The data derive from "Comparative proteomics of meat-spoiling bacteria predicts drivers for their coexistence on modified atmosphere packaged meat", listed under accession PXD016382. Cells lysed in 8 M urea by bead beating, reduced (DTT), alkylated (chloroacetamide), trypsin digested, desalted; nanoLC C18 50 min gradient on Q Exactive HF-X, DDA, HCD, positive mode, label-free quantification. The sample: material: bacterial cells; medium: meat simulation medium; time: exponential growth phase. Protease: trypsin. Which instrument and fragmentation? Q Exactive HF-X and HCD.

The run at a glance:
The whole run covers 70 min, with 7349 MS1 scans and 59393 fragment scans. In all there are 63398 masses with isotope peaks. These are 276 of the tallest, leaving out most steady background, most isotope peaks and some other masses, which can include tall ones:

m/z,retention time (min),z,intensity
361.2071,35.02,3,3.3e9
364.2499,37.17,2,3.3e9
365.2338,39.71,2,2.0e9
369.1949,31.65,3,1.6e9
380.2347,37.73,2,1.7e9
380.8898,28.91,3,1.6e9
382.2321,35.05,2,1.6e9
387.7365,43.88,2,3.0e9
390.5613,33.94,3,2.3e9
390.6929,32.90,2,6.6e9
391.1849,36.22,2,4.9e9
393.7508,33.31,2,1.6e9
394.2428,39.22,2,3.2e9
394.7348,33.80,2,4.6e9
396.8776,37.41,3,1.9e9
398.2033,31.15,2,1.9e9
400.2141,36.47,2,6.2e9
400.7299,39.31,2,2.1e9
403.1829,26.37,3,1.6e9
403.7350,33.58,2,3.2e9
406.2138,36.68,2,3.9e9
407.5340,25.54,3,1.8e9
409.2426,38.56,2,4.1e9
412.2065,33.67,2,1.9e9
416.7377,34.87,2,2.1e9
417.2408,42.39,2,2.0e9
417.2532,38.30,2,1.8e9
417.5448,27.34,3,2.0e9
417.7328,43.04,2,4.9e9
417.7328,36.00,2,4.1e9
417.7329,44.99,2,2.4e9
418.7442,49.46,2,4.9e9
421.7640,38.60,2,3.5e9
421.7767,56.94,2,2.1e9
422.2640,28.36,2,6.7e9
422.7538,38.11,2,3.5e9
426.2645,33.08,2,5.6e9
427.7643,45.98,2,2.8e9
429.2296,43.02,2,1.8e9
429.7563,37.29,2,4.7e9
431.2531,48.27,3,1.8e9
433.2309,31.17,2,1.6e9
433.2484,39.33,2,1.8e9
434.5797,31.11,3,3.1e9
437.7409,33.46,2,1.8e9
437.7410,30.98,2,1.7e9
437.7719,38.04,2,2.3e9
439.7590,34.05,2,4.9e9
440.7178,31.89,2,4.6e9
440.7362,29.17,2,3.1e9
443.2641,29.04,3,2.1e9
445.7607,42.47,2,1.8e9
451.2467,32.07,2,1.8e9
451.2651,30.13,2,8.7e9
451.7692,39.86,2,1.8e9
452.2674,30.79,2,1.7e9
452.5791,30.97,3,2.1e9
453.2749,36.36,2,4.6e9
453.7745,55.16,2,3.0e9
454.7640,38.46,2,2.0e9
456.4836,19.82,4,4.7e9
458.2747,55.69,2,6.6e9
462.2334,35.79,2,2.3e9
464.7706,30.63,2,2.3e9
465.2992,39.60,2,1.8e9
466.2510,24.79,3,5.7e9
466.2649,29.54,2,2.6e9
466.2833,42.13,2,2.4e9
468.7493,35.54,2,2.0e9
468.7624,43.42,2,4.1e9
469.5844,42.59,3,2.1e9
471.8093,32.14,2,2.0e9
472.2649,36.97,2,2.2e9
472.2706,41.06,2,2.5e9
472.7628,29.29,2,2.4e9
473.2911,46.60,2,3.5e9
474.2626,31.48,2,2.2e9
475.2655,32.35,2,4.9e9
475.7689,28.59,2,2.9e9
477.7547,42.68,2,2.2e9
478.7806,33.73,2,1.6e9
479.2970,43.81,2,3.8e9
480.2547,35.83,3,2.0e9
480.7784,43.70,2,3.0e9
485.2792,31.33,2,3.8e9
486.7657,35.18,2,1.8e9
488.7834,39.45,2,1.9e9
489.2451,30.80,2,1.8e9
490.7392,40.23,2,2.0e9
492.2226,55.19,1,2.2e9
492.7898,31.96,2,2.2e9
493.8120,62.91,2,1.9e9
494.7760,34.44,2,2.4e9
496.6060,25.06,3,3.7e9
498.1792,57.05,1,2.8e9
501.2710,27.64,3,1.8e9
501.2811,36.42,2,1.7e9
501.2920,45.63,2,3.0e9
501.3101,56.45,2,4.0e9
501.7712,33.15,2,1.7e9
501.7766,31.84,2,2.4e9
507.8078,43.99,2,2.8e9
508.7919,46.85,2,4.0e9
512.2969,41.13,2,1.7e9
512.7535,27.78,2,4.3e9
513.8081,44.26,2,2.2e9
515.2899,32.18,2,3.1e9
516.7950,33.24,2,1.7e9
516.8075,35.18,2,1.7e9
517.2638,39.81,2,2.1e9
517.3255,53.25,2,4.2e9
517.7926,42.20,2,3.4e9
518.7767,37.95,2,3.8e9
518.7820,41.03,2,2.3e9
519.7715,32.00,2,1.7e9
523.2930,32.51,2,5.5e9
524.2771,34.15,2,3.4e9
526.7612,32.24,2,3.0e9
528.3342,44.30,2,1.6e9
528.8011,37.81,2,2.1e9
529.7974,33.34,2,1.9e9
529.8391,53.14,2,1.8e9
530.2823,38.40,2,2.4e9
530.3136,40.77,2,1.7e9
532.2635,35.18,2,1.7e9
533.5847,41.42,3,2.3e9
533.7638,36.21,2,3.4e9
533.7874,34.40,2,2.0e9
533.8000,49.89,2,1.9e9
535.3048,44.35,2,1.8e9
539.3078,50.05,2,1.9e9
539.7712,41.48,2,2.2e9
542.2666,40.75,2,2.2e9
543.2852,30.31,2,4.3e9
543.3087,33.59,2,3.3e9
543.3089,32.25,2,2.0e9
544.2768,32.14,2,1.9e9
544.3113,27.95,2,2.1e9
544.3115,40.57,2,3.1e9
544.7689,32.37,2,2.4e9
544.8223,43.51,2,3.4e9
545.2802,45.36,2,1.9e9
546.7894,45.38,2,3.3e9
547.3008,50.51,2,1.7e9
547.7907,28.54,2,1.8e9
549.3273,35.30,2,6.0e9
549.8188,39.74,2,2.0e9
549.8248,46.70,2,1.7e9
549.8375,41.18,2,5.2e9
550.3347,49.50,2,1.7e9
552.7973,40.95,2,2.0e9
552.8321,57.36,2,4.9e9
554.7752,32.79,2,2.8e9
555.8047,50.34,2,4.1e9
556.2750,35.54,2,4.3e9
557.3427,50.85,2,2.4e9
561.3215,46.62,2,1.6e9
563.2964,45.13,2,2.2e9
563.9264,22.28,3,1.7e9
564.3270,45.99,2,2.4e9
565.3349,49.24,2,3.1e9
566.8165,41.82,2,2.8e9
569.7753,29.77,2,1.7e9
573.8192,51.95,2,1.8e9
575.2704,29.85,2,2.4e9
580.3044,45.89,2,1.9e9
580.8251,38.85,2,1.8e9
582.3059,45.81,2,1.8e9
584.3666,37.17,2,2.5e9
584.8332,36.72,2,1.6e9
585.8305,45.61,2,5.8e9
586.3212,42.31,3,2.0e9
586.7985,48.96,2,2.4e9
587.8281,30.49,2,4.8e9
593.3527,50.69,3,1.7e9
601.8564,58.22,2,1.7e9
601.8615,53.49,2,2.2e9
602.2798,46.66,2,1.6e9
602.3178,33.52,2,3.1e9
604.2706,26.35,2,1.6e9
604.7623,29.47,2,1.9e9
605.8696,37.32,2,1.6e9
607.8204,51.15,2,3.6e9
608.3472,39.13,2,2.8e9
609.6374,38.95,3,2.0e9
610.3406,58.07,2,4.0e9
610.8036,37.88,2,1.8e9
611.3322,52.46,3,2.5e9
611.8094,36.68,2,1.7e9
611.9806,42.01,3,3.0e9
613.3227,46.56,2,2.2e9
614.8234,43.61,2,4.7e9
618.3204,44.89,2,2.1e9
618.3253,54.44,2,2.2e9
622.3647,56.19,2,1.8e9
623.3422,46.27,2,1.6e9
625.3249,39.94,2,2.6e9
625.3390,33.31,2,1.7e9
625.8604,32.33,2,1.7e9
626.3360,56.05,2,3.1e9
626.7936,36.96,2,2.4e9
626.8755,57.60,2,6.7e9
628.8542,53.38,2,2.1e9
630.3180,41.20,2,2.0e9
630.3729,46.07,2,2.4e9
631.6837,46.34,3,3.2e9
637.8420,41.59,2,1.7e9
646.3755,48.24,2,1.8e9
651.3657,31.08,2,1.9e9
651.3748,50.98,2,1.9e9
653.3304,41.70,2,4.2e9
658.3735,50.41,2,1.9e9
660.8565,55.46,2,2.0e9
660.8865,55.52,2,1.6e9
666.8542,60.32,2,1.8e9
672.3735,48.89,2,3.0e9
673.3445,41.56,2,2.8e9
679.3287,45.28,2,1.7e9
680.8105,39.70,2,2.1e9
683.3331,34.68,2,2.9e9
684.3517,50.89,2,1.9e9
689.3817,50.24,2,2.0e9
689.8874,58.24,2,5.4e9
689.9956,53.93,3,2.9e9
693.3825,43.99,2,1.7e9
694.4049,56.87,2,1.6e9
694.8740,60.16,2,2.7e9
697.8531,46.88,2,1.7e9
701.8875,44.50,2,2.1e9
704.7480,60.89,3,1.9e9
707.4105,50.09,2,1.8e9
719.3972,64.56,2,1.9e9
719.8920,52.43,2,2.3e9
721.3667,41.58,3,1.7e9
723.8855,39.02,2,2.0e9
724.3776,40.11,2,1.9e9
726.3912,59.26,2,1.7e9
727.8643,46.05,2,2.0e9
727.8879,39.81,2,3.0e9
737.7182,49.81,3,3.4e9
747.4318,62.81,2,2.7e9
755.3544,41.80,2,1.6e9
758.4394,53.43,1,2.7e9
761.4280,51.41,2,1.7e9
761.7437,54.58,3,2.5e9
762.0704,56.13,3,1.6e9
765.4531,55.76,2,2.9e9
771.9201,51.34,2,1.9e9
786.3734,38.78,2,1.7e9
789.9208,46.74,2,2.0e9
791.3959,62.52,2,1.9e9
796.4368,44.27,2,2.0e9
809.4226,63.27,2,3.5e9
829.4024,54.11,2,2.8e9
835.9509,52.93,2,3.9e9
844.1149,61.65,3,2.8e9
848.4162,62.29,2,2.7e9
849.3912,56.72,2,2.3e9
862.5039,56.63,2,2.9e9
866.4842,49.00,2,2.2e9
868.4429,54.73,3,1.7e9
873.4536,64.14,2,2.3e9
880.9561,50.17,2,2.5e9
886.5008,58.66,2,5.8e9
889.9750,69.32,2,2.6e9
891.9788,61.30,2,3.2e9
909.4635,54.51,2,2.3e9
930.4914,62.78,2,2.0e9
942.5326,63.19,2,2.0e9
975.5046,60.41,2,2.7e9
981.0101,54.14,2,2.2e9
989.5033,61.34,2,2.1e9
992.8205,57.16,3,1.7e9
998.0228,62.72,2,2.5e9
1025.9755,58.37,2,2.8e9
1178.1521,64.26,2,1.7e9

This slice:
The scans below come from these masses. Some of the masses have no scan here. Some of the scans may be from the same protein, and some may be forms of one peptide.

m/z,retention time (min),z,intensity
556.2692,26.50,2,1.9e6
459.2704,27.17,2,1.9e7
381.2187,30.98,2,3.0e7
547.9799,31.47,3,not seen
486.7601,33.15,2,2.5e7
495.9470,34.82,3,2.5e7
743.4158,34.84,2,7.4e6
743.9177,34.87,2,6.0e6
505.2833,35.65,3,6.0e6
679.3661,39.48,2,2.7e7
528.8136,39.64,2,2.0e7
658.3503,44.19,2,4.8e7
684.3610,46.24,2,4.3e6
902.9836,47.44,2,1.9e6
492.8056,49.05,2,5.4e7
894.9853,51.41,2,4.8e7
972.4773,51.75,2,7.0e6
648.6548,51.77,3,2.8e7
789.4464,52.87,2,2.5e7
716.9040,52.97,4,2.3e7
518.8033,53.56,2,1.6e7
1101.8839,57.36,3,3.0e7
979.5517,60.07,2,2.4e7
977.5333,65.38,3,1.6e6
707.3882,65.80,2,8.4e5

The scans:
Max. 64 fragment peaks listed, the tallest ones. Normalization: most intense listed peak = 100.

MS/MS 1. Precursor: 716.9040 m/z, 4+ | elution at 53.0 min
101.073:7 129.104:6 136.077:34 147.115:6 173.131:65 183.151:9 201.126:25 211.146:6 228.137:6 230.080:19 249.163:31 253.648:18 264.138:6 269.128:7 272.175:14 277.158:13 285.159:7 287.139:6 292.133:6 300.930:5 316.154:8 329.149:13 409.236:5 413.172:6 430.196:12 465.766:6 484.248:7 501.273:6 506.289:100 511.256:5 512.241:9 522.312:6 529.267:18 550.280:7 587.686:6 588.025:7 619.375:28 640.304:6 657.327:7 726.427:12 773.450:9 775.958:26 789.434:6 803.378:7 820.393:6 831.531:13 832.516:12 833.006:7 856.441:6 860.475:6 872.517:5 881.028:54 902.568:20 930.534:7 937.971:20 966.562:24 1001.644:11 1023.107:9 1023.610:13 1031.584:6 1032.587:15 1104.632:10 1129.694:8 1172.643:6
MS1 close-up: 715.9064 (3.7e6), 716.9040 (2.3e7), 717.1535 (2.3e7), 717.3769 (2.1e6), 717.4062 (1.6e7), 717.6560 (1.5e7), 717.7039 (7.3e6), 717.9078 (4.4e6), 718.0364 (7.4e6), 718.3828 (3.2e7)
Proposed peptide: TVDNVQYLGNPIVANHQVALVIPHPR
Assignment confidence: high, 99%
Peak identities: imm Q at 101.073, imm Y at 136.077, a2 at 173.131, internal PI-CO at 183.151, b2 at 201.126, internal PI at 211.146, internal VQ at 228.137, internal DN at 230.080, internal YL-CO at 249.163, y4²⁺ at 253.648, internal QY-CO at 264.138, internal GNP at 269.128, y2 at 272.175, internal YL at 277.158, internal LGN at 285.159, internal QY at 292.133, b3 at 316.154, internal VDN at 329.149, y3 at 409.236, b4-NH3 at 413.172, b4 at 430.196, y4 at 506.289, b5-H2O at 511.256, b5-NH3 at 512.241, b5 at 529.267, y16³⁺ at 587.686, y16³⁺ 13C at 588.025, y5 at 619.375, b6-NH3 at 640.304, b6 at 657.327, y13²⁺ at 726.427, y14²⁺ at 775.958, b7 at 820.393, y7 at 831.531, y16-NH3²⁺ at 872.517, y16²⁺ at 881.028, y8 at 902.568, y18²⁺ at 966.562, y9 at 1001.644, y19²⁺ at 1023.107, y19²⁺ 13C at 1023.610, y20²⁺ at 1104.632, y10 at 1129.694
Probably co-isolated: AGSAITQDLSGGLLK [z=2] - y1 at 147.115, b4 at 287.139, b6 at 501.273, y9 at 930.534, y10 at 1031.584

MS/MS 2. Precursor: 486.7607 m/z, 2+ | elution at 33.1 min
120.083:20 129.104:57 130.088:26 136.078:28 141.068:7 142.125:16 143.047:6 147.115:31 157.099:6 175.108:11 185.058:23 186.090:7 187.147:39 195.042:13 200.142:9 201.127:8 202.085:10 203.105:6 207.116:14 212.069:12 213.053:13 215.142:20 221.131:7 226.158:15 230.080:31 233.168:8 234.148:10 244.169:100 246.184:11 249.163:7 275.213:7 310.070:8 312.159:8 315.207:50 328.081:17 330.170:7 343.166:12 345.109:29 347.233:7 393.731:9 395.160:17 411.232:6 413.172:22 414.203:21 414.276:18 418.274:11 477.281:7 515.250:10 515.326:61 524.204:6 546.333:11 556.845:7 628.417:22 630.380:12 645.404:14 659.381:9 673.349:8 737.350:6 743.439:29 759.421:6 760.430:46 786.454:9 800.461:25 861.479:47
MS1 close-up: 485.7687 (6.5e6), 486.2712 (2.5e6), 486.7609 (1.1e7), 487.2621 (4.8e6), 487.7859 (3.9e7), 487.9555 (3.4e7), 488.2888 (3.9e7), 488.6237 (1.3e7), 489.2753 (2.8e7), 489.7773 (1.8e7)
Proposed peptide: DNDLTVAPK
Assignment confidence: high, 99%
Peak identities: y1-H2O at 129.104, y1-NH3 at 130.088, y1 at 147.115, a2 at 202.085, b2-H2O at 212.069, b2-NH3 at 213.053, y2-H2O at 226.158, b2 at 230.080, y2 at 244.169, y5-H2O²⁺ at 249.163, internal DLT-H2O at 312.159, y3 at 315.207, b3-NH3 at 328.081, internal DLT at 330.170, internal NDL at 343.166, b3 at 345.109, y4 at 414.276, y5 at 515.326, y6 at 628.417, y7 at 743.439

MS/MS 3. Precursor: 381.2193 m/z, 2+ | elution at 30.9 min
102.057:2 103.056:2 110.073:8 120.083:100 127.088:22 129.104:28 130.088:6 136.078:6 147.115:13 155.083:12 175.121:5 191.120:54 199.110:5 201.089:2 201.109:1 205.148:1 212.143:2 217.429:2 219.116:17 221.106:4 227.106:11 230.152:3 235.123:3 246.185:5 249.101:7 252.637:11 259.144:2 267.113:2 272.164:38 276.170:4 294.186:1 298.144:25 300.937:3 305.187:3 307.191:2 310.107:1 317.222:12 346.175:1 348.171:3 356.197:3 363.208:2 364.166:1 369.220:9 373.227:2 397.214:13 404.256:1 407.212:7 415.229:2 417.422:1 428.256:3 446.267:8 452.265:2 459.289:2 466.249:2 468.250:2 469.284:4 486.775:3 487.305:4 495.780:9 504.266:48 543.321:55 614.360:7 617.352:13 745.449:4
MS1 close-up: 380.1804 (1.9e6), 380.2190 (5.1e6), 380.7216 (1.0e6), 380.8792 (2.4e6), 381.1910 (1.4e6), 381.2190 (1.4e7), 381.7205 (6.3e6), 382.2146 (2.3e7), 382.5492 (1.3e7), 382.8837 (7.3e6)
Proposed peptide: FAPEAVK
Assignment confidence: high, 99%
Peak identities: imm E at 102.057, imm F at 120.083, y1-H2O at 129.104, y1-NH3 at 130.088, y1 at 147.115, a2 at 191.120, internal PE-CO at 199.110, internal EA at 201.089, b2 at 219.116, internal PE at 227.106, y2 at 246.185, y5²⁺ at 272.164, internal APE at 298.144, y3 at 317.222, internal PEAV at 397.214, y4-H2O at 428.256, y4 at 446.267, y5 at 543.321, y6 at 614.360
Probably co-isolated: GPSGTKLPMTR [z=3] - b2 at 155.083, y1 at 175.121, y2 at 276.170, y3 at 407.212, y4 at 504.266, y5 at 617.352, y6 at 745.449

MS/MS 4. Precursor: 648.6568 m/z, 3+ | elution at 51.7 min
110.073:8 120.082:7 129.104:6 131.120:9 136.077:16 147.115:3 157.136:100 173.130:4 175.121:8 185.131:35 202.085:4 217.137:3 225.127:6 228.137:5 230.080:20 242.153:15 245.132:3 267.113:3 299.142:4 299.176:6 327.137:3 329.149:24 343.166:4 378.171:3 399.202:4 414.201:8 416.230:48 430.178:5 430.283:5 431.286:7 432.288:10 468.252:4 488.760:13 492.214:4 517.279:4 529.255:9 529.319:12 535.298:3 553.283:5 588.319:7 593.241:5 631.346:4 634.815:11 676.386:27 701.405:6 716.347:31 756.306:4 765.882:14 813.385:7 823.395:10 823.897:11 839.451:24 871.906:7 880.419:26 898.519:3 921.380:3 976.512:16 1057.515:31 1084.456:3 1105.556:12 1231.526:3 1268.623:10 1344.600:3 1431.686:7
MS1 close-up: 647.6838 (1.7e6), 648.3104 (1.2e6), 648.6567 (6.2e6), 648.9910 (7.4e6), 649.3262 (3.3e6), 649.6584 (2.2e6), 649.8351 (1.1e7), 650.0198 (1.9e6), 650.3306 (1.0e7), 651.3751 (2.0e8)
Proposed peptide: ALNDVYYEHYFLPSGR
Assignment confidence: high, 99%
Peak identities: imm H at 110.073, imm F at 120.082, imm Y at 136.077, a2 at 157.136, y1 at 175.121, b2 at 185.131, internal ND-CO at 202.085, internal LN at 228.137, internal ND at 230.080, internal EH at 267.113, internal YY-CO at 299.142, b3 at 299.176, internal YY at 327.137, internal NDV at 329.149, internal LND at 343.166, internal DVY at 378.171, y4-NH3 at 399.202, b4 at 414.201, y4 at 416.230, internal YEH at 430.178, y8²⁺ at 488.760, internal NDVY at 492.214, y5 at 529.319, y9²⁺ at 553.283, internal YYEH at 593.241, y10²⁺ at 634.815, y6 at 676.386, y11²⁺ at 716.347, y12²⁺ at 765.882, y13²⁺ at 823.395, y13²⁺ 13C at 823.897, y7 at 839.451, y14-NH3²⁺ at 871.906, y14²⁺ at 880.419, y8 at 976.512, y9 at 1105.556, y10 at 1268.623, y11 at 1431.686

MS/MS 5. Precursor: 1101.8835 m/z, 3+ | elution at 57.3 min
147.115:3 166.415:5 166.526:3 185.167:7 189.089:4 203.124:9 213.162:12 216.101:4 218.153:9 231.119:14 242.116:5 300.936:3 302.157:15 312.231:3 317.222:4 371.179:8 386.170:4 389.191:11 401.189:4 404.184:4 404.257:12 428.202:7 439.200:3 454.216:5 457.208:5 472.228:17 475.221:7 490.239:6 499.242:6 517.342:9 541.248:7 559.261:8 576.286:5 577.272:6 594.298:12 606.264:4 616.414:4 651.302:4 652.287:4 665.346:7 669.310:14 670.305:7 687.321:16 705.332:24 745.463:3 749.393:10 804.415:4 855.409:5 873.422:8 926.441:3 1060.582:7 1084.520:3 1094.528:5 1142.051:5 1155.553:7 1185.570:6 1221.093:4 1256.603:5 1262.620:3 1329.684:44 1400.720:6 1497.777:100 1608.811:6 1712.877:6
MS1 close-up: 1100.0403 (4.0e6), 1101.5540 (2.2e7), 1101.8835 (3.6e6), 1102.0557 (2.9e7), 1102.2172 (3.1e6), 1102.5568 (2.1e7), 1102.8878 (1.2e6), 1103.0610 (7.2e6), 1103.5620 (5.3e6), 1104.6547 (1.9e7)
Proposed peptide: VIVSTYQAASGAGQTAWDELVAQTEAHNAGEK via the M+1 peak
Assignment confidence: fairly high, 90%
Peak identities: y1 at 147.115, a2 at 185.167, b2 at 213.162, b3 at 312.231, y8²⁺ at 428.202, y8 at 855.409, y17-NH3²⁺ at 926.441, y10 at 1084.520, y22²⁺ at 1142.051, y11 at 1155.553, y23²⁺ at 1185.570, y24²⁺ at 1221.093, y25²⁺ at 1256.603

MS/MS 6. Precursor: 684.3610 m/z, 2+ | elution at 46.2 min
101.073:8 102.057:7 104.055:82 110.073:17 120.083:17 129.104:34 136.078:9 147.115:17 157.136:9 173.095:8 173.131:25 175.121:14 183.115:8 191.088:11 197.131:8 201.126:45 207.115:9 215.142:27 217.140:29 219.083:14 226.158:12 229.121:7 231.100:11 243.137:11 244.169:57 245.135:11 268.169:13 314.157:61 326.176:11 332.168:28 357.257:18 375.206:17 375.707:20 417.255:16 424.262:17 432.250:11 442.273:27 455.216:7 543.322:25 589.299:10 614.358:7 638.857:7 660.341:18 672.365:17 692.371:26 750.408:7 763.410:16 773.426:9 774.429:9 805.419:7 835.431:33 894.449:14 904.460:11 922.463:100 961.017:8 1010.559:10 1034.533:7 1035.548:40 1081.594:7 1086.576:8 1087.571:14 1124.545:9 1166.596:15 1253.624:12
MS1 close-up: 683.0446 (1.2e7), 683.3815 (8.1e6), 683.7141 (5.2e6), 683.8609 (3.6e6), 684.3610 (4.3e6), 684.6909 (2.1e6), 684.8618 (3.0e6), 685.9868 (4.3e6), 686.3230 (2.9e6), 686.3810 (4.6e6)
Proposed peptide: LSMLSYETPTPK via the M+1 peak
Assignment confidence: high, 99%
Peak identities: imm E at 102.057, imm M at 104.055, y1-H2O at 129.104, imm Y at 136.078, y1 at 147.115, a2 at 173.131, b2-H2O at 183.115, internal SM-CO at 191.088, b2 at 201.126, internal ML-CO at 217.140, internal SM at 219.083, y2-H2O at 226.158, internal ET at 231.100, y2 at 244.169, internal ML at 245.135, b3-H2O at 314.157, b3 at 332.168, y4-H2O at 424.262, y4 at 442.273, y5 at 543.322, y6 at 672.365, y7 at 835.431, y8-H2O at 904.460, y8 at 922.463, y9 at 1035.548, y10 at 1166.596, y11 at 1253.624

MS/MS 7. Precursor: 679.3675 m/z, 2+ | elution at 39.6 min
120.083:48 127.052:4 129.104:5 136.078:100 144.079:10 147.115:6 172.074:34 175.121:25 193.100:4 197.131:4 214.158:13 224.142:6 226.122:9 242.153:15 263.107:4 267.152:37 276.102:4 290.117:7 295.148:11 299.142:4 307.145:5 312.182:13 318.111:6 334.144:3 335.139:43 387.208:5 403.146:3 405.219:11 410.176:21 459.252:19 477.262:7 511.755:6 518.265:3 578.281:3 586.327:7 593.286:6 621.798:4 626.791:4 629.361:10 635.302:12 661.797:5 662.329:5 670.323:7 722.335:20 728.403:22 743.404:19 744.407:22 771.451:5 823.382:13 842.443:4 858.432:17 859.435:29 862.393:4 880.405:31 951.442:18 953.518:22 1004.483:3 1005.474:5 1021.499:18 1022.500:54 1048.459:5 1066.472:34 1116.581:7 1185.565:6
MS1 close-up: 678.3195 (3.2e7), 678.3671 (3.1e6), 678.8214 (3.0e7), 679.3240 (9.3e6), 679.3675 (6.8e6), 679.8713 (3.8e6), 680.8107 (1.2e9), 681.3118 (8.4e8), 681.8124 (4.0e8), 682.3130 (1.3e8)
Proposed peptide: QLYPQPINAEGK
Assignment confidence: fairly high, 90%
Peak identities: y1-H2O at 129.104, imm Y at 136.078, y1 at 147.115, a2 at 214.158, b2-H2O at 224.142, b2 at 242.153, b3-H2O at 387.208, b3 at 405.219, y9²⁺ at 477.262, y5 at 518.265, y7 at 728.403, y9 at 953.518, y10 at 1116.581
Probably co-isolated: NGYYDNGIFHR [z=2] - b2 at 172.074, y1 at 175.121, y2 at 312.182, b3 at 335.139, y3 at 459.252, y5 at 629.361, y6 at 743.404, y7 at 858.432, y8 at 1021.499

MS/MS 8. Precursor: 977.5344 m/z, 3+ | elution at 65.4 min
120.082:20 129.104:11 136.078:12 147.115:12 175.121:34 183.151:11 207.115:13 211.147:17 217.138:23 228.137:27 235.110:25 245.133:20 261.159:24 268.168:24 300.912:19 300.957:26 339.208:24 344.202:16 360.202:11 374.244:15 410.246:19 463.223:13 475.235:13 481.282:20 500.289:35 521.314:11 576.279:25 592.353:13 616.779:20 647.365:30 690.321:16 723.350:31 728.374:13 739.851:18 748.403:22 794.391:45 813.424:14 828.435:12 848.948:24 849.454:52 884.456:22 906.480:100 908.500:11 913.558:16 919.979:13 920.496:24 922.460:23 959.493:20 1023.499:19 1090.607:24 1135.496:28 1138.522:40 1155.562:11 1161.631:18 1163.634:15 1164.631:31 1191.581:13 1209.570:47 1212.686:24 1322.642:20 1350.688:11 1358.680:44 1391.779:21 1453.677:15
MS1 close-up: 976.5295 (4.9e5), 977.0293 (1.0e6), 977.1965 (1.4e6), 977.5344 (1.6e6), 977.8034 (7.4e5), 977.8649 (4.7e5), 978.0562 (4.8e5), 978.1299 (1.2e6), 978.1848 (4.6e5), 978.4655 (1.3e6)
Proposed peptide: FEFNQLHTDILPLGAAALAGTTFPIDR via the M+2 peak
Assignment confidence: fairly high, 90%
Peak identities: imm F at 120.082, y1 at 175.121, internal PLG at 268.168, internal PLGA at 339.208, internal PLGAA at 410.246, internal PLGAAA at 481.282, y4 at 500.289, y5 at 647.365, b12²⁺ at 728.374, y6 at 748.403, b14²⁺ at 813.424, b15²⁺ at 848.948, y7 at 849.454, b16²⁺ at 884.456, y8 at 906.480, b17²⁺ at 919.979, y9-H2O at 959.493, y10 at 1090.607, y11 at 1161.631, b11 at 1358.680

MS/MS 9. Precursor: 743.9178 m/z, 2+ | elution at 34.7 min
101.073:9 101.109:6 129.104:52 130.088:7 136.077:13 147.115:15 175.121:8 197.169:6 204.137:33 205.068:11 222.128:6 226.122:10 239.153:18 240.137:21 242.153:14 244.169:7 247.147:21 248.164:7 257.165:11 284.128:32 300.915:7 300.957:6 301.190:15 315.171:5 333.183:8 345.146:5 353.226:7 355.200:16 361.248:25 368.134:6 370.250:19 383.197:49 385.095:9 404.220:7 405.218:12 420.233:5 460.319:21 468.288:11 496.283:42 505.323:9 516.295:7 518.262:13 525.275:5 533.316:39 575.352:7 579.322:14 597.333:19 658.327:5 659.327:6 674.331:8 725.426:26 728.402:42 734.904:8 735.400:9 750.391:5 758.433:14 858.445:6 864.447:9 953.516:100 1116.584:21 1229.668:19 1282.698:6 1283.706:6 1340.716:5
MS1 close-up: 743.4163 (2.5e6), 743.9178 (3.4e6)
Proposed peptide: KQLYPQPINAEGK via the M+1 peak
Assignment confidence: high, 99%
Peak identities: imm Q at 101.073, a1 at 101.109, y1-H2O at 129.104, y1-NH3 at 130.088, imm Y at 136.077, y1 at 147.115, y2 at 204.137, internal PQ at 226.122, b2-H2O at 239.153, b2-NH3 at 240.137, internal QL at 242.153, b2 at 257.165, y3-H2O at 315.171, y3 at 333.183, b3-NH3 at 353.226, b3 at 370.250, y4 at 404.220, internal QLY at 405.218, a4 at 505.323, y5 at 518.262, internal PINAE at 525.275, b4 at 533.316, y7 at 728.402, precursor-NH3²⁺ at 734.904, precursor-NH3²⁺ 13C at 735.400, b6 at 758.433, y9 at 953.516, y10 at 1116.584, y11 at 1229.668, b11 at 1282.698, b11 13C at 1283.706

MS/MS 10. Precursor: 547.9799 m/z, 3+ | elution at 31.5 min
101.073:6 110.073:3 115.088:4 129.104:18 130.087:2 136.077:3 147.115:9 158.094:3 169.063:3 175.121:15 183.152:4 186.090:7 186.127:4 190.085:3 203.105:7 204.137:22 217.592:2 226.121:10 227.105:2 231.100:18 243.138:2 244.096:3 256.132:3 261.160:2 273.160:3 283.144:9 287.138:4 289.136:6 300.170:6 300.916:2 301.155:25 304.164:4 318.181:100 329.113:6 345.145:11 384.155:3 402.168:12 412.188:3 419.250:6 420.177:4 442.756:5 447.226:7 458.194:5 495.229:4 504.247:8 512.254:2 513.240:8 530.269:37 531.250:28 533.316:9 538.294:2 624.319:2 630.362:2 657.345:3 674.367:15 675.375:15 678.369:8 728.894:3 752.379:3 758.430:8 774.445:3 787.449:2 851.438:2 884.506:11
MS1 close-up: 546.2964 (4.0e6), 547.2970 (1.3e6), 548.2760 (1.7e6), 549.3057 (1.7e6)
Proposed peptide: KQLYPQPINAEGKR
Assignment confidence: fairly high, 90%
Peak identities: imm Q at 101.073, imm Y at 136.077, y1-NH3 at 158.094, y1 at 175.121, y8²⁺ at 442.756, b4 at 533.316, b5 at 630.362, y6-NH3 at 657.345, y6 at 674.367, b6 at 758.430, y7 at 787.449, y8 at 884.506

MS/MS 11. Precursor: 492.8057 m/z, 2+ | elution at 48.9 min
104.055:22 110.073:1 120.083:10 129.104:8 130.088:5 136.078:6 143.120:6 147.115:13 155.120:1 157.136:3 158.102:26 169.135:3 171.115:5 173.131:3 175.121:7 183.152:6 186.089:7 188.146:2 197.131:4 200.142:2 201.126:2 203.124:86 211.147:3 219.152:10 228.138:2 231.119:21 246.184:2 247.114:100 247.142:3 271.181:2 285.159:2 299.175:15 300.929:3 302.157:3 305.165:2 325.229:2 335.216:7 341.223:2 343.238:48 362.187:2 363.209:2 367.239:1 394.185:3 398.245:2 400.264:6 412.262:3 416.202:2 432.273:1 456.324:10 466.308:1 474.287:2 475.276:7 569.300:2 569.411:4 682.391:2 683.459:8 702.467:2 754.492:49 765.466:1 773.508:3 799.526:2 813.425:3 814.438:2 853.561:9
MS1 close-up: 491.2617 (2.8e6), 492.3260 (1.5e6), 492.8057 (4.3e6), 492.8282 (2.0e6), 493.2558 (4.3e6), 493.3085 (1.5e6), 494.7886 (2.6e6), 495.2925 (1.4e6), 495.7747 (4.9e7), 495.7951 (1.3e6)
Proposed peptide: MVANILPVK
Assignment confidence: high, 99%
Peak identities: imm M at 104.055, y1-H2O at 129.104, y1-NH3 at 130.088, internal VA-CO at 143.120, y1 at 147.115, internal PV-CO at 169.135, internal VA at 171.115, internal LP-CO at 183.152, internal AN at 186.089, internal PV at 197.131, internal NI-CO at 200.142, a2 at 203.124, internal LP at 211.147, internal NI at 228.138, b2 at 231.119, y2 at 246.184, internal VAN at 285.159, internal ANI at 299.175, b3 at 302.157, y3-H2O at 325.229, internal NIL at 341.223, y3 at 343.238, internal VANI at 398.245, internal ANIL at 412.262, b4 at 416.202, y4 at 456.324, y5 at 569.411, y6 at 683.459, y7 at 754.492, y8 at 853.561

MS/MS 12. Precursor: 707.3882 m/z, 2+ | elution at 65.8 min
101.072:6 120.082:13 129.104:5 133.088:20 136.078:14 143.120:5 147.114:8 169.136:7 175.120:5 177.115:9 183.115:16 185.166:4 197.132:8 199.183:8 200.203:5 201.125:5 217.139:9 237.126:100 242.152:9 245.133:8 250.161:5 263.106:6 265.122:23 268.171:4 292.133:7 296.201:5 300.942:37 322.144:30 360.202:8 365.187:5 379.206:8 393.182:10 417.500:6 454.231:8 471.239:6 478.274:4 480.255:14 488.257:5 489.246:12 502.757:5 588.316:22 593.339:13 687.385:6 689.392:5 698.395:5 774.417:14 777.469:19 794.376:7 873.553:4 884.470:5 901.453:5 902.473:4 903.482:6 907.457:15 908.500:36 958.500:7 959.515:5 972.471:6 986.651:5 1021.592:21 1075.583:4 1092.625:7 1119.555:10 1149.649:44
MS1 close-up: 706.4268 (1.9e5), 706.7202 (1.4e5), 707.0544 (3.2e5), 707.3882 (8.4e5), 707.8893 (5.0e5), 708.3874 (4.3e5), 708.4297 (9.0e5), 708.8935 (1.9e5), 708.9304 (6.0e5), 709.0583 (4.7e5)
Proposed peptide: TYGALMALLTTMK
Assignment confidence: high, 99%
Peak identities: y1-H2O at 129.104, imm Y at 136.078, y1 at 147.114, internal LM-CO at 217.139, a2 at 237.126, internal GAL at 242.152, internal LM at 245.133, b2 at 265.122, internal YGA at 292.133, b3 at 322.144, a4 at 365.187, y3 at 379.206, b4 at 393.182, y4 at 480.255, b5-H2O at 488.257, y5 at 593.339, y6-NH3 at 689.392, y7 at 777.469, y8 at 908.500, y9 at 1021.592, y10 at 1092.625, y11 at 1149.649

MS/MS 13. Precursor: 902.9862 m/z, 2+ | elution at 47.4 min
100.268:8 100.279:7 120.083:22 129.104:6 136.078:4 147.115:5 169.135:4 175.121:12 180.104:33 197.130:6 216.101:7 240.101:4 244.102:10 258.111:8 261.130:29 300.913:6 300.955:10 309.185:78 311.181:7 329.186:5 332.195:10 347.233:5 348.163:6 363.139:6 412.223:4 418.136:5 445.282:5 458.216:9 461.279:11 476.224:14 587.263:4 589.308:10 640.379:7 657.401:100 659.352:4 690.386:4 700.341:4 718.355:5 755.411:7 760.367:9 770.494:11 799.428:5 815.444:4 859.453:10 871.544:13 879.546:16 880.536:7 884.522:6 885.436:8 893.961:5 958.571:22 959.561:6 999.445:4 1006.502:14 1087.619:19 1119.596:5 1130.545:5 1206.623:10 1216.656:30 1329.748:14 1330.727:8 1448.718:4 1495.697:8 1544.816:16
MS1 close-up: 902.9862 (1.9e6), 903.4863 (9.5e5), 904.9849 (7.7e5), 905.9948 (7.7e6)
Proposed peptide: LM[Oxidation]SQLEESTIPVNSLK
Assignment confidence: high, 99%
Peak identities: y1-H2O at 129.104, y1 at 147.115, b2-CH4SO at 197.130, internal SQ at 216.101, b2 at 261.130, internal SQL at 329.186, y3 at 347.233, b3 at 348.163, internal M[Oxidation]SQ at 363.139, b4-CH4SO at 412.223, b4-H2O at 458.216, y4 at 461.279, b4 at 476.224, b5 at 589.308, y6-NH3 at 640.379, y6 at 657.401, b6-H2O at 700.341, b6 at 718.355, y7 at 770.494, y8 at 871.544, y9 at 958.571, y10 at 1087.619, b10-H2O at 1130.545, y11 at 1216.656, y12 at 1329.748

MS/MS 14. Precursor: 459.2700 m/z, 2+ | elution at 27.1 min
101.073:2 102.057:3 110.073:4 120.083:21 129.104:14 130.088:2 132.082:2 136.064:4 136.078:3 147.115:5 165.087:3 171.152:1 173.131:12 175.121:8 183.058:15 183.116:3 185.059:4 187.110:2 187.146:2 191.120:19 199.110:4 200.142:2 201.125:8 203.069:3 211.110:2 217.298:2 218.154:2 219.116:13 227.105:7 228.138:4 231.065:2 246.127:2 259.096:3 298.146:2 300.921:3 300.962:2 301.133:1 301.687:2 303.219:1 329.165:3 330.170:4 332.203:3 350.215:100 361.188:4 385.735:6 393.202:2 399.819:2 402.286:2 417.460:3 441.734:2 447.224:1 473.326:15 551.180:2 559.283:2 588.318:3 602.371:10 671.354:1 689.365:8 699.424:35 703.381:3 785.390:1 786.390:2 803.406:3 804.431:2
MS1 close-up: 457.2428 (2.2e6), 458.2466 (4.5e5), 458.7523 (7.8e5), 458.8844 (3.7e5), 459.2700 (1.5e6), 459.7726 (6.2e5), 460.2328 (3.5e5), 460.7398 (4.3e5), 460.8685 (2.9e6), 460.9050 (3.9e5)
Relative to scan 3, the neutral mass is about 156.10 Da heavier. Recurring here: that scan's b2. Moved by the same mass: that scan's y1 to 303.219 (y2 here), y2 to 402.286 (y3 here), y3 to 473.326 (y4 here), y4 to 602.371 (y5 here), y5 to 699.424 (y6 here).
Proposed peptide: FAPEAVKR
Assignment confidence: high, 99%
Peak identities: imm E at 102.057, imm F at 120.083, y1 at 175.121, a2 at 191.120, internal PE-CO at 199.110, b2 at 219.116, internal PE at 227.105, internal APE at 298.146, y5²⁺ at 301.687, y2 at 303.219, y6²⁺ at 350.215, y7²⁺ at 385.735, y3 at 402.286, y4 at 473.326, y5 at 602.371, y6 at 699.424

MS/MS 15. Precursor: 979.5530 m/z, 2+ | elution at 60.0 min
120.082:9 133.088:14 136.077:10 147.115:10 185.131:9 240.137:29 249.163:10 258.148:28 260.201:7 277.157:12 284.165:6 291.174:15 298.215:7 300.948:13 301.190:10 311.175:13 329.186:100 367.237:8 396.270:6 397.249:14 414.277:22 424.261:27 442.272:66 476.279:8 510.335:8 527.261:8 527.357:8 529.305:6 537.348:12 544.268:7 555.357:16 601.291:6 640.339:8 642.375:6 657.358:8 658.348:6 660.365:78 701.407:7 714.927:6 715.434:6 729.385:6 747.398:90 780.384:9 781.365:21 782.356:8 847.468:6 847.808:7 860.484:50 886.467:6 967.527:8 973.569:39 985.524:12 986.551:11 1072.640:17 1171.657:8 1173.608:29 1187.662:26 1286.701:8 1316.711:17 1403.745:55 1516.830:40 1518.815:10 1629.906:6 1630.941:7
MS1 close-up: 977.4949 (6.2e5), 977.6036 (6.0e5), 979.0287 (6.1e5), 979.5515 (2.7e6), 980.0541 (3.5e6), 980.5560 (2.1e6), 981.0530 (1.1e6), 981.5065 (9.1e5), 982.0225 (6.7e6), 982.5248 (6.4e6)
Proposed peptide: GSLAIISEDVILSPSSELK
Assignment confidence: high, 99%
Peak identities: y1 at 147.115, internal LA at 185.131, b3-H2O at 240.137, b3 at 258.148, y2 at 260.201, internal LAI at 298.215, a4 at 301.190, b4-H2O at 311.175, b4 at 329.186, a5 at 414.277, b5-H2O at 424.261, b5 at 442.272, y4 at 476.279, b6-H2O at 537.348, b6 at 555.357, y6 at 660.365, y7-H2O at 729.385, y7 at 747.398, y8 at 860.484, b9 at 886.467, b10-H2O at 967.527, y9 at 973.569, b10 at 985.524, y10 at 1072.640, y11 at 1187.662, y12 at 1316.711, y13 at 1403.745, y14 at 1516.830, y15 at 1629.906

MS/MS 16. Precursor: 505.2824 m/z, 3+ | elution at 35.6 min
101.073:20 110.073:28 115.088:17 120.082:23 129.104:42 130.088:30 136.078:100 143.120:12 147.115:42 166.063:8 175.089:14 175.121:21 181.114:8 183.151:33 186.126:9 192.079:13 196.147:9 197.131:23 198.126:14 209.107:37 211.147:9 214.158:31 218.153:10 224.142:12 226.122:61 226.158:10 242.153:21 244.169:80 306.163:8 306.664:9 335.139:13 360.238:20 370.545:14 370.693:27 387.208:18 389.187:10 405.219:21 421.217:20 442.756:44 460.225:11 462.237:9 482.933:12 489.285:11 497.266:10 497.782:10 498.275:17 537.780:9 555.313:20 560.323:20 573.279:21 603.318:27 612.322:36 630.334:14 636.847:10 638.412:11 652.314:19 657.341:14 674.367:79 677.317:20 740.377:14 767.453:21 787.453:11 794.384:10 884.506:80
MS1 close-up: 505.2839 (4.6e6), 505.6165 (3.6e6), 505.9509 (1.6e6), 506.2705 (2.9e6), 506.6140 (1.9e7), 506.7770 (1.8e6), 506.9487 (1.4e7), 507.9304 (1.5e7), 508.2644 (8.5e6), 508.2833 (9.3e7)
Against scan 10, this peptide measures about 128.09 Da lighter. Recurring here: that scan's y1, y6, y7, y8 and y8²⁺. Moved by the same mass: that scan's b4 to 405.219 (b3 here), b6 to 630.334 (b5 here).
Proposed peptide: QLYPQPINAEGKR
Assignment confidence: high, 99%
Peak identities: a1 at 101.073, imm Y at 136.078, y1 at 175.121, internal PI-CO at 183.151, internal GK at 186.126, internal PQ-CO at 198.126, internal PI at 211.147, a2 at 214.158, b2-H2O at 224.142, internal PQ at 226.122, b2 at 242.153, y3 at 360.238, y10³⁺ at 370.545, b3-H2O at 387.208, internal YPQ at 389.187, b3 at 405.219, y8²⁺ at 442.756, y4 at 489.285, y9-H2O²⁺ at 497.782, y9-NH3²⁺ at 498.275, y10²⁺ at 555.313, y5 at 560.323, b5-H2O at 612.322, b5 at 630.334, y11²⁺ at 636.847, y6-NH3 at 657.341, y6 at 674.367, y7 at 787.453, y8 at 884.506

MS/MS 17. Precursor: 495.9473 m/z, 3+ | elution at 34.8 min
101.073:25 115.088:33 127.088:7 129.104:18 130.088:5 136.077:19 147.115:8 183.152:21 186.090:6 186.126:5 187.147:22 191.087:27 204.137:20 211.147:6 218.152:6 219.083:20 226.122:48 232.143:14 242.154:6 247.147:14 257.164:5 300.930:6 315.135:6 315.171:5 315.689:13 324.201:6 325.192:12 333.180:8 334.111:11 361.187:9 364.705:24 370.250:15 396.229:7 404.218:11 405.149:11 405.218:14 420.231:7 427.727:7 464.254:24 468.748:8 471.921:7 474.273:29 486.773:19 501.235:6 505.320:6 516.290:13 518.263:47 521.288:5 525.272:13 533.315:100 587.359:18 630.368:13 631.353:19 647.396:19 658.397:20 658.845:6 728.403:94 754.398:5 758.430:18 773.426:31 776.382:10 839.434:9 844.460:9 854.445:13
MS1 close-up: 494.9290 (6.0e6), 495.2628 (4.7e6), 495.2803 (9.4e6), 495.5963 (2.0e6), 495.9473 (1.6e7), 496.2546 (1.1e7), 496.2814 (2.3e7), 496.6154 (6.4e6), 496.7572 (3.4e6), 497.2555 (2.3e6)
Relative to scan 7, the neutral mass is about 128.10 Da heavier. The peaks in common include that scan's y1, y5 and y7. Shifted by that mass: scan 7's b2 to 370.250 (b3 here), b3 to 533.315 (b4 here).
Proposed peptide: KQLYPQPINAEGK
Assignment confidence: high, 99%
Peak identities: imm Q at 101.073, y1-H2O at 129.104, y1-NH3 at 130.088, imm Y at 136.077, y1 at 147.115, internal PI-CO at 183.152, internal NA at 186.090, y2-H2O at 186.126, y2 at 204.137, internal PI at 211.147, internal PQ at 226.122, internal QL at 242.154, b2 at 257.164, internal NAE at 315.135, y3-H2O at 315.171, b5²⁺ at 315.689, internal PIN at 325.192, y3 at 333.180, y7²⁺ at 364.705, b3 at 370.250, internal PINA at 396.229, y4 at 404.218, internal QLY at 405.218, y9-NH3²⁺ at 468.748, y5-NH3 at 501.235, a4 at 505.320, b4-NH3 at 516.290, y5 at 518.263, internal PINAE at 525.272, b4 at 533.315, b5 at 630.368, y6 at 631.353, y7 at 728.403, b6 at 758.430, y8-NH3 at 839.434
Probably co-isolated: M[Oxidation]ADAIIEGR [z=2] - b2 at 219.083, y2 at 232.143, b3 at 334.111, y3 at 361.187, b4 at 405.149, y4 at 474.273, y5 at 587.359, y6 at 658.397, y7 at 773.426, y8 at 844.460

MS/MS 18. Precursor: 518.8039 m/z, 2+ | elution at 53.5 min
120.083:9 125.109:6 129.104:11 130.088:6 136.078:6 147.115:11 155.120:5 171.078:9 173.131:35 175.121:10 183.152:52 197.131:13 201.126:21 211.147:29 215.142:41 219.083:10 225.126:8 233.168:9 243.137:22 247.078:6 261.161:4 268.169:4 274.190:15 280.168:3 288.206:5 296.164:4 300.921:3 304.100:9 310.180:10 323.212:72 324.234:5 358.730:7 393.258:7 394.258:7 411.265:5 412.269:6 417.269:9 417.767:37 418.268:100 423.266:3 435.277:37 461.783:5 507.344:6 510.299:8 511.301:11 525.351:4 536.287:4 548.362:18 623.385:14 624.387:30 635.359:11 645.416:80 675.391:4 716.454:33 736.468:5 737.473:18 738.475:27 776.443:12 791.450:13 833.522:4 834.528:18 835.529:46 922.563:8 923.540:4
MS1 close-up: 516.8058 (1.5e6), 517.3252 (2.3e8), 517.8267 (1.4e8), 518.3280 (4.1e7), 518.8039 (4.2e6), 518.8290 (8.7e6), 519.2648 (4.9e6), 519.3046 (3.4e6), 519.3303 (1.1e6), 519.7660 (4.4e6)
Proposed peptide: IFTGMLGGLK
Assignment confidence: fairly high, 90%
Peak identities: imm F at 120.083, y1-H2O at 129.104, y1-NH3 at 130.088, y1 at 147.115, a2 at 233.168, b2 at 261.161, y7 at 675.391, y8 at 776.443

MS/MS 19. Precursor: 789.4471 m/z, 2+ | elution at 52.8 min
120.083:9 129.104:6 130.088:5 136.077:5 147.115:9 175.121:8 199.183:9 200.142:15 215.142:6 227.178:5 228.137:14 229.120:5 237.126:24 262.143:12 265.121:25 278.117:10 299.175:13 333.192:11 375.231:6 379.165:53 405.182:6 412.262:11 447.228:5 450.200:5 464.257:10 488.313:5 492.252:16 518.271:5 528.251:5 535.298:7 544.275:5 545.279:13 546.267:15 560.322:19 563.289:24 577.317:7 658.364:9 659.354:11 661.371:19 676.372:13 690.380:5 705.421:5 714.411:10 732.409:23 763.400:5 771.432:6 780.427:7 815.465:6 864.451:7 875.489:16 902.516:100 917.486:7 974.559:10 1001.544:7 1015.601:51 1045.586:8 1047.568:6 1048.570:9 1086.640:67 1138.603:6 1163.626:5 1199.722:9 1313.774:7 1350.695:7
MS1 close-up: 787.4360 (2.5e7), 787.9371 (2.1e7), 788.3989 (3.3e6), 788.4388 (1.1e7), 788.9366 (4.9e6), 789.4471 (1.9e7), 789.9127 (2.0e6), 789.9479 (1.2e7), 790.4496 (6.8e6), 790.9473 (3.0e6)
Proposed peptide: TYNIAILGATGAVGTR
Assignment confidence: high, 99%
Peak identities: imm Y at 136.077, y1 at 175.121, internal IL-CO at 199.183, internal NI-CO at 200.142, internal IL at 227.178, internal NI at 228.137, a2 at 237.126, b2 at 265.121, internal YN at 278.117, internal NIA at 299.175, y3 at 333.192, b3 at 379.165, internal NIAI at 412.262, a4 at 464.257, b4 at 492.252, b5-H2O at 545.279, b5-NH3 at 546.267, y6 at 560.322, b5 at 563.289, b6-H2O at 658.364, b6-NH3 at 659.354, y7 at 661.371, b6 at 676.372, y8 at 732.409, y10 at 902.516, b10-NH3 at 1001.544, y11 at 1015.601, y12 at 1086.640, y13 at 1199.722, y14 at 1313.774

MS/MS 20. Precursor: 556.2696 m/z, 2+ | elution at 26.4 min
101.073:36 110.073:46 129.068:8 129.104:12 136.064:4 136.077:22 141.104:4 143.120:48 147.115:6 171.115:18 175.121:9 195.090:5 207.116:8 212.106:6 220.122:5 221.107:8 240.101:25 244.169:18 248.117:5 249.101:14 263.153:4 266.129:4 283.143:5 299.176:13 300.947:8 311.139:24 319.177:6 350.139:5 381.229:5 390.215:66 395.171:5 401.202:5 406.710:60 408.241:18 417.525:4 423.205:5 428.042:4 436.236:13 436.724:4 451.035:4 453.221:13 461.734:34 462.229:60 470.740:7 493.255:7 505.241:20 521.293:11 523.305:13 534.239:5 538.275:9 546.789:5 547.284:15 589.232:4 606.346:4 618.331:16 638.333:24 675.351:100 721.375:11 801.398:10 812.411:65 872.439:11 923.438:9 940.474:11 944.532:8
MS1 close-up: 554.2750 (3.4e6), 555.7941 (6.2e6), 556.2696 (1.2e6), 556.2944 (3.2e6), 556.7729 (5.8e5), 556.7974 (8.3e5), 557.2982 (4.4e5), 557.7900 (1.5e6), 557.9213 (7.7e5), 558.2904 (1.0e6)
Proposed peptide: [Gln->pyro-Glu]-QQAYDAAHPK
Assignment confidence: high, 99%
Peak identities: imm Q at 101.073, imm H at 110.073, y1-H2O at 129.104, imm Y at 136.077, y1 at 147.115, a2 at 212.106, b2 at 240.101, y2 at 244.169, a3 at 283.143, b3 at 311.139, internal AYD at 350.139, y3 at 381.229, internal DAAH at 395.171, y7²⁺ at 401.202, y8²⁺ at 436.724, y5 at 523.305, b5 at 589.232, y6 at 638.333, y7 at 801.398, y8 at 872.439
Probably co-isolated: GIQHGLDAGSR [z=2] - b2 at 171.115, y1 at 175.121, b3 at 299.176, y3 at 319.177, y4 at 390.215, b4 at 436.236, b5 at 493.255, y5 at 505.241, b6 at 606.346, y6 at 618.331, y7 at 675.351, b7 at 721.375, y8 at 812.411, y9 at 940.474

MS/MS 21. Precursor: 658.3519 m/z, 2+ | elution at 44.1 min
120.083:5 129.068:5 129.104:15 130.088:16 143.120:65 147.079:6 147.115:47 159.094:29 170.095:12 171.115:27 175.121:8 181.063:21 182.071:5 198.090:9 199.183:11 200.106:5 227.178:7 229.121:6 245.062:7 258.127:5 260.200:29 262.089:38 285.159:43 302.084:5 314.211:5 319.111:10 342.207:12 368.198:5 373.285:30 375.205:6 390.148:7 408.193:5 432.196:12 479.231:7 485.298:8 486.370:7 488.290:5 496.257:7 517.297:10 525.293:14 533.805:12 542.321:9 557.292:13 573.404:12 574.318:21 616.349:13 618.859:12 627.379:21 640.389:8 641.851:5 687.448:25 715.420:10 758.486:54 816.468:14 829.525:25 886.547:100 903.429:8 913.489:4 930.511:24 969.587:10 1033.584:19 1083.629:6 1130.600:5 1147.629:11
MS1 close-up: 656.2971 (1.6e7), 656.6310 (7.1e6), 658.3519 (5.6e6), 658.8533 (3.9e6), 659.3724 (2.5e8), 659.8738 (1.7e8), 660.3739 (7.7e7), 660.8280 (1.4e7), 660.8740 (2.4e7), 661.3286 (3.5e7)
Proposed peptide: GAAWNTVQIAER
Assignment confidence: fairly high, 90%
Peak identities: b2 at 129.068, imm W at 159.094, y1 at 175.121, b3 at 200.106, y3 at 375.205, y4 at 488.290, y5 at 616.349, y6 at 715.420, y7 at 816.468, y8-NH3 at 913.489, y8 at 930.511

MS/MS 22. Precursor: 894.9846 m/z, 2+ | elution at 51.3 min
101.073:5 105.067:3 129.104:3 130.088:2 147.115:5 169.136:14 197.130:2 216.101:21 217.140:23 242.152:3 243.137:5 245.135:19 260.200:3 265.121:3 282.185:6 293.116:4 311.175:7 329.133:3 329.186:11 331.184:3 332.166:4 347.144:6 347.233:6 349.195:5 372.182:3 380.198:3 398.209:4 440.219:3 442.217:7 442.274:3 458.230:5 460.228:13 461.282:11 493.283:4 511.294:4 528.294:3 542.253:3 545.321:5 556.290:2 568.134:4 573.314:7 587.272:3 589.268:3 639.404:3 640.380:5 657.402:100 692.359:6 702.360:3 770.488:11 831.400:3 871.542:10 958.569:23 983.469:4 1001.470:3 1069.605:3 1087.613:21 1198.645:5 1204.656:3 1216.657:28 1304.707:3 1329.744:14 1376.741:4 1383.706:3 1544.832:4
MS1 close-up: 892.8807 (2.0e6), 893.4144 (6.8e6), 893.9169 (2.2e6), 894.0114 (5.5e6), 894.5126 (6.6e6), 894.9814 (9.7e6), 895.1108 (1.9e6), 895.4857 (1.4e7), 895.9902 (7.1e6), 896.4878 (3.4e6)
Compared with scan 13, this peptide measures about 16.00 Da lighter. Shared peaks include that scan's y4, y6, y7, y8, y9, y10, y11 and y12. Shifted by that mass: that scan's b2 to 245.135, b3 to 332.166, b4 to 460.228, b5 to 573.314, b6 to 702.360.
Proposed peptide: LMSQLEESTIPVNSLK
Assignment confidence: high, 99%
Peak identities: imm Q at 101.073, y1-H2O at 129.104, y1-NH3 at 130.088, y1 at 147.115, internal PV-CO at 169.136, internal PV at 197.130, internal SQ at 216.101, a2 at 217.140, internal QL at 242.152, internal LE at 243.137, b2 at 245.135, y2 at 260.200, internal PVN at 311.175, internal MSQ-H2O at 329.133, internal SQL at 329.186, b3 at 332.166, internal MSQ at 347.144, y3 at 347.233, internal LEE at 372.182, internal PVNS at 398.209, b4-H2O at 442.217, internal SQLE at 458.230, b4 at 460.228, y4 at 461.282, internal PVNSL at 511.294, a5 at 545.321, b5-NH3 at 556.290, b5 at 573.314, y6-NH3 at 640.380, y6 at 657.402, b6 at 702.360, y7 at 770.488, b7 at 831.400, y8 at 871.542, y9 at 958.569, b9-H2O at 1001.470, y10-H2O at 1069.605, y10 at 1087.613, y11-H2O at 1198.645, y11 at 1216.657, y12 at 1329.744, y14 at 1544.832

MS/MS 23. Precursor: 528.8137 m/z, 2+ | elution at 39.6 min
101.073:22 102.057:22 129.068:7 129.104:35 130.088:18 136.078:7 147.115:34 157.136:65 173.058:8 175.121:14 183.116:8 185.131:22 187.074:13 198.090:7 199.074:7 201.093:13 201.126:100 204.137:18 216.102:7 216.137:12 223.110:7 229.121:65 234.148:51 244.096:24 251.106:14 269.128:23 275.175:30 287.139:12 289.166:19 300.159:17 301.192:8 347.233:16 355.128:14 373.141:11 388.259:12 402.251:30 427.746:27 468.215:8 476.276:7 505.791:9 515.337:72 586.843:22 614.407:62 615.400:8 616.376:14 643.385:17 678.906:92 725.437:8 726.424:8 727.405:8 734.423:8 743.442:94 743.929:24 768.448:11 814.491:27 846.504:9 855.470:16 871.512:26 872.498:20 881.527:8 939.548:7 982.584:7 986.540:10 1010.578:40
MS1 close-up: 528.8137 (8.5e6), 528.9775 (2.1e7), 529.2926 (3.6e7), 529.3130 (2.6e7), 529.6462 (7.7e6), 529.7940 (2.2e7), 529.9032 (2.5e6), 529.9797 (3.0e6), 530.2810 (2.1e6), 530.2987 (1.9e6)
Proposed peptide: ALQQDLIAGK
Assignment confidence: high, 99%
Peak identities: imm Q at 101.073, y1-H2O at 129.104, y1-NH3 at 130.088, y1 at 147.115, a2 at 157.136, b2 at 185.131, y2 at 204.137, y3 at 275.175, y4 at 388.259, y8-H2O²⁺ at 427.746, y6 at 616.376, y7-H2O at 726.424, y7-NH3 at 727.405, y8-NH3 at 855.470, y8 at 872.498

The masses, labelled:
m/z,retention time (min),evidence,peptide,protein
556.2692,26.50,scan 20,[Gln->pyro-Glu]-QQAYDAAHPK,asp3
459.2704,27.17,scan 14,FAPEAVKR,asd
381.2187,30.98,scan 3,FAPEAVK,asd
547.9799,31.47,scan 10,KQLYPQPINAEGKR,asd
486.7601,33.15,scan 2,DNDLTVAPK,asp3
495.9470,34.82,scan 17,KQLYPQPINAEGK,asd
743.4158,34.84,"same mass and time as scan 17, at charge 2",KQLYPQPINAEGK,asd
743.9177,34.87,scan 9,KQLYPQPINAEGK via the M+1 peak,asd
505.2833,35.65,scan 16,QLYPQPINAEGKR,asd
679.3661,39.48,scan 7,QLYPQPINAEGK,asd
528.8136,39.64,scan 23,ALQQDLIAGK,argH
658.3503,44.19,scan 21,GAAWNTVQIAER,asd
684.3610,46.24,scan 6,LSMLSYETPTPK via the M+1 peak,asp3
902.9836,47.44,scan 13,LM[Oxidation]SQLEESTIPVNSLK,asd
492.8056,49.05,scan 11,MVANILPVK,asd
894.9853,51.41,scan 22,LMSQLEESTIPVNSLK,asd
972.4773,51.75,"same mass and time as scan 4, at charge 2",ALNDVYYEHYFLPSGR,asp3
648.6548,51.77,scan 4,ALNDVYYEHYFLPSGR,asp3
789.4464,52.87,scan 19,TYNIAILGATGAVGTR,asd
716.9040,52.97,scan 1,TVDNVQYLGNPIVANHQVALVIPHPR,asp3
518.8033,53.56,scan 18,IFTGMLGGLK,argH
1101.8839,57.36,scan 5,VIVSTYQAASGAGQTAWDELVAQTEAHNAGEK via the M+1 peak,asd
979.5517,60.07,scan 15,GSLAIISEDVILSPSSELK,asp3
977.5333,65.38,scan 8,FEFNQLHTDILPLGAAALAGTTFPIDR via the M+2 peak,argH
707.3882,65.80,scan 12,TYGALMALLTTMK,argH

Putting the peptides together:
- Scans 1, 2, 4, 6, 15 and 20: 6 peptides of Accessory Sec system protein Asp3 (asp3, A0A9Q3SWR1). These scans cover residues 25-40, 147-155, 255-273, 277-302, 306-317 and 322-331 of its 347 residues.
- Scans 3, 5, 7, 9, 10, 11, 13, 14, 16, 17, 19, 21 and 22: 11 peptides of Aspartate-semialdehyde dehydrogenase (asd, A0A9Q3SYN6). These scans cover residues 5-36, 83-90, 152-192, 292-305 and 334-345 of its 364 residues.
- Scans 8, 12, 18 and 23: 4 peptides of Argininosuccinate lyase (argH, A0A9Q3XST6). These scans cover residues 67-76, 185-211, 301-313 and 343-352 of its 461 residues.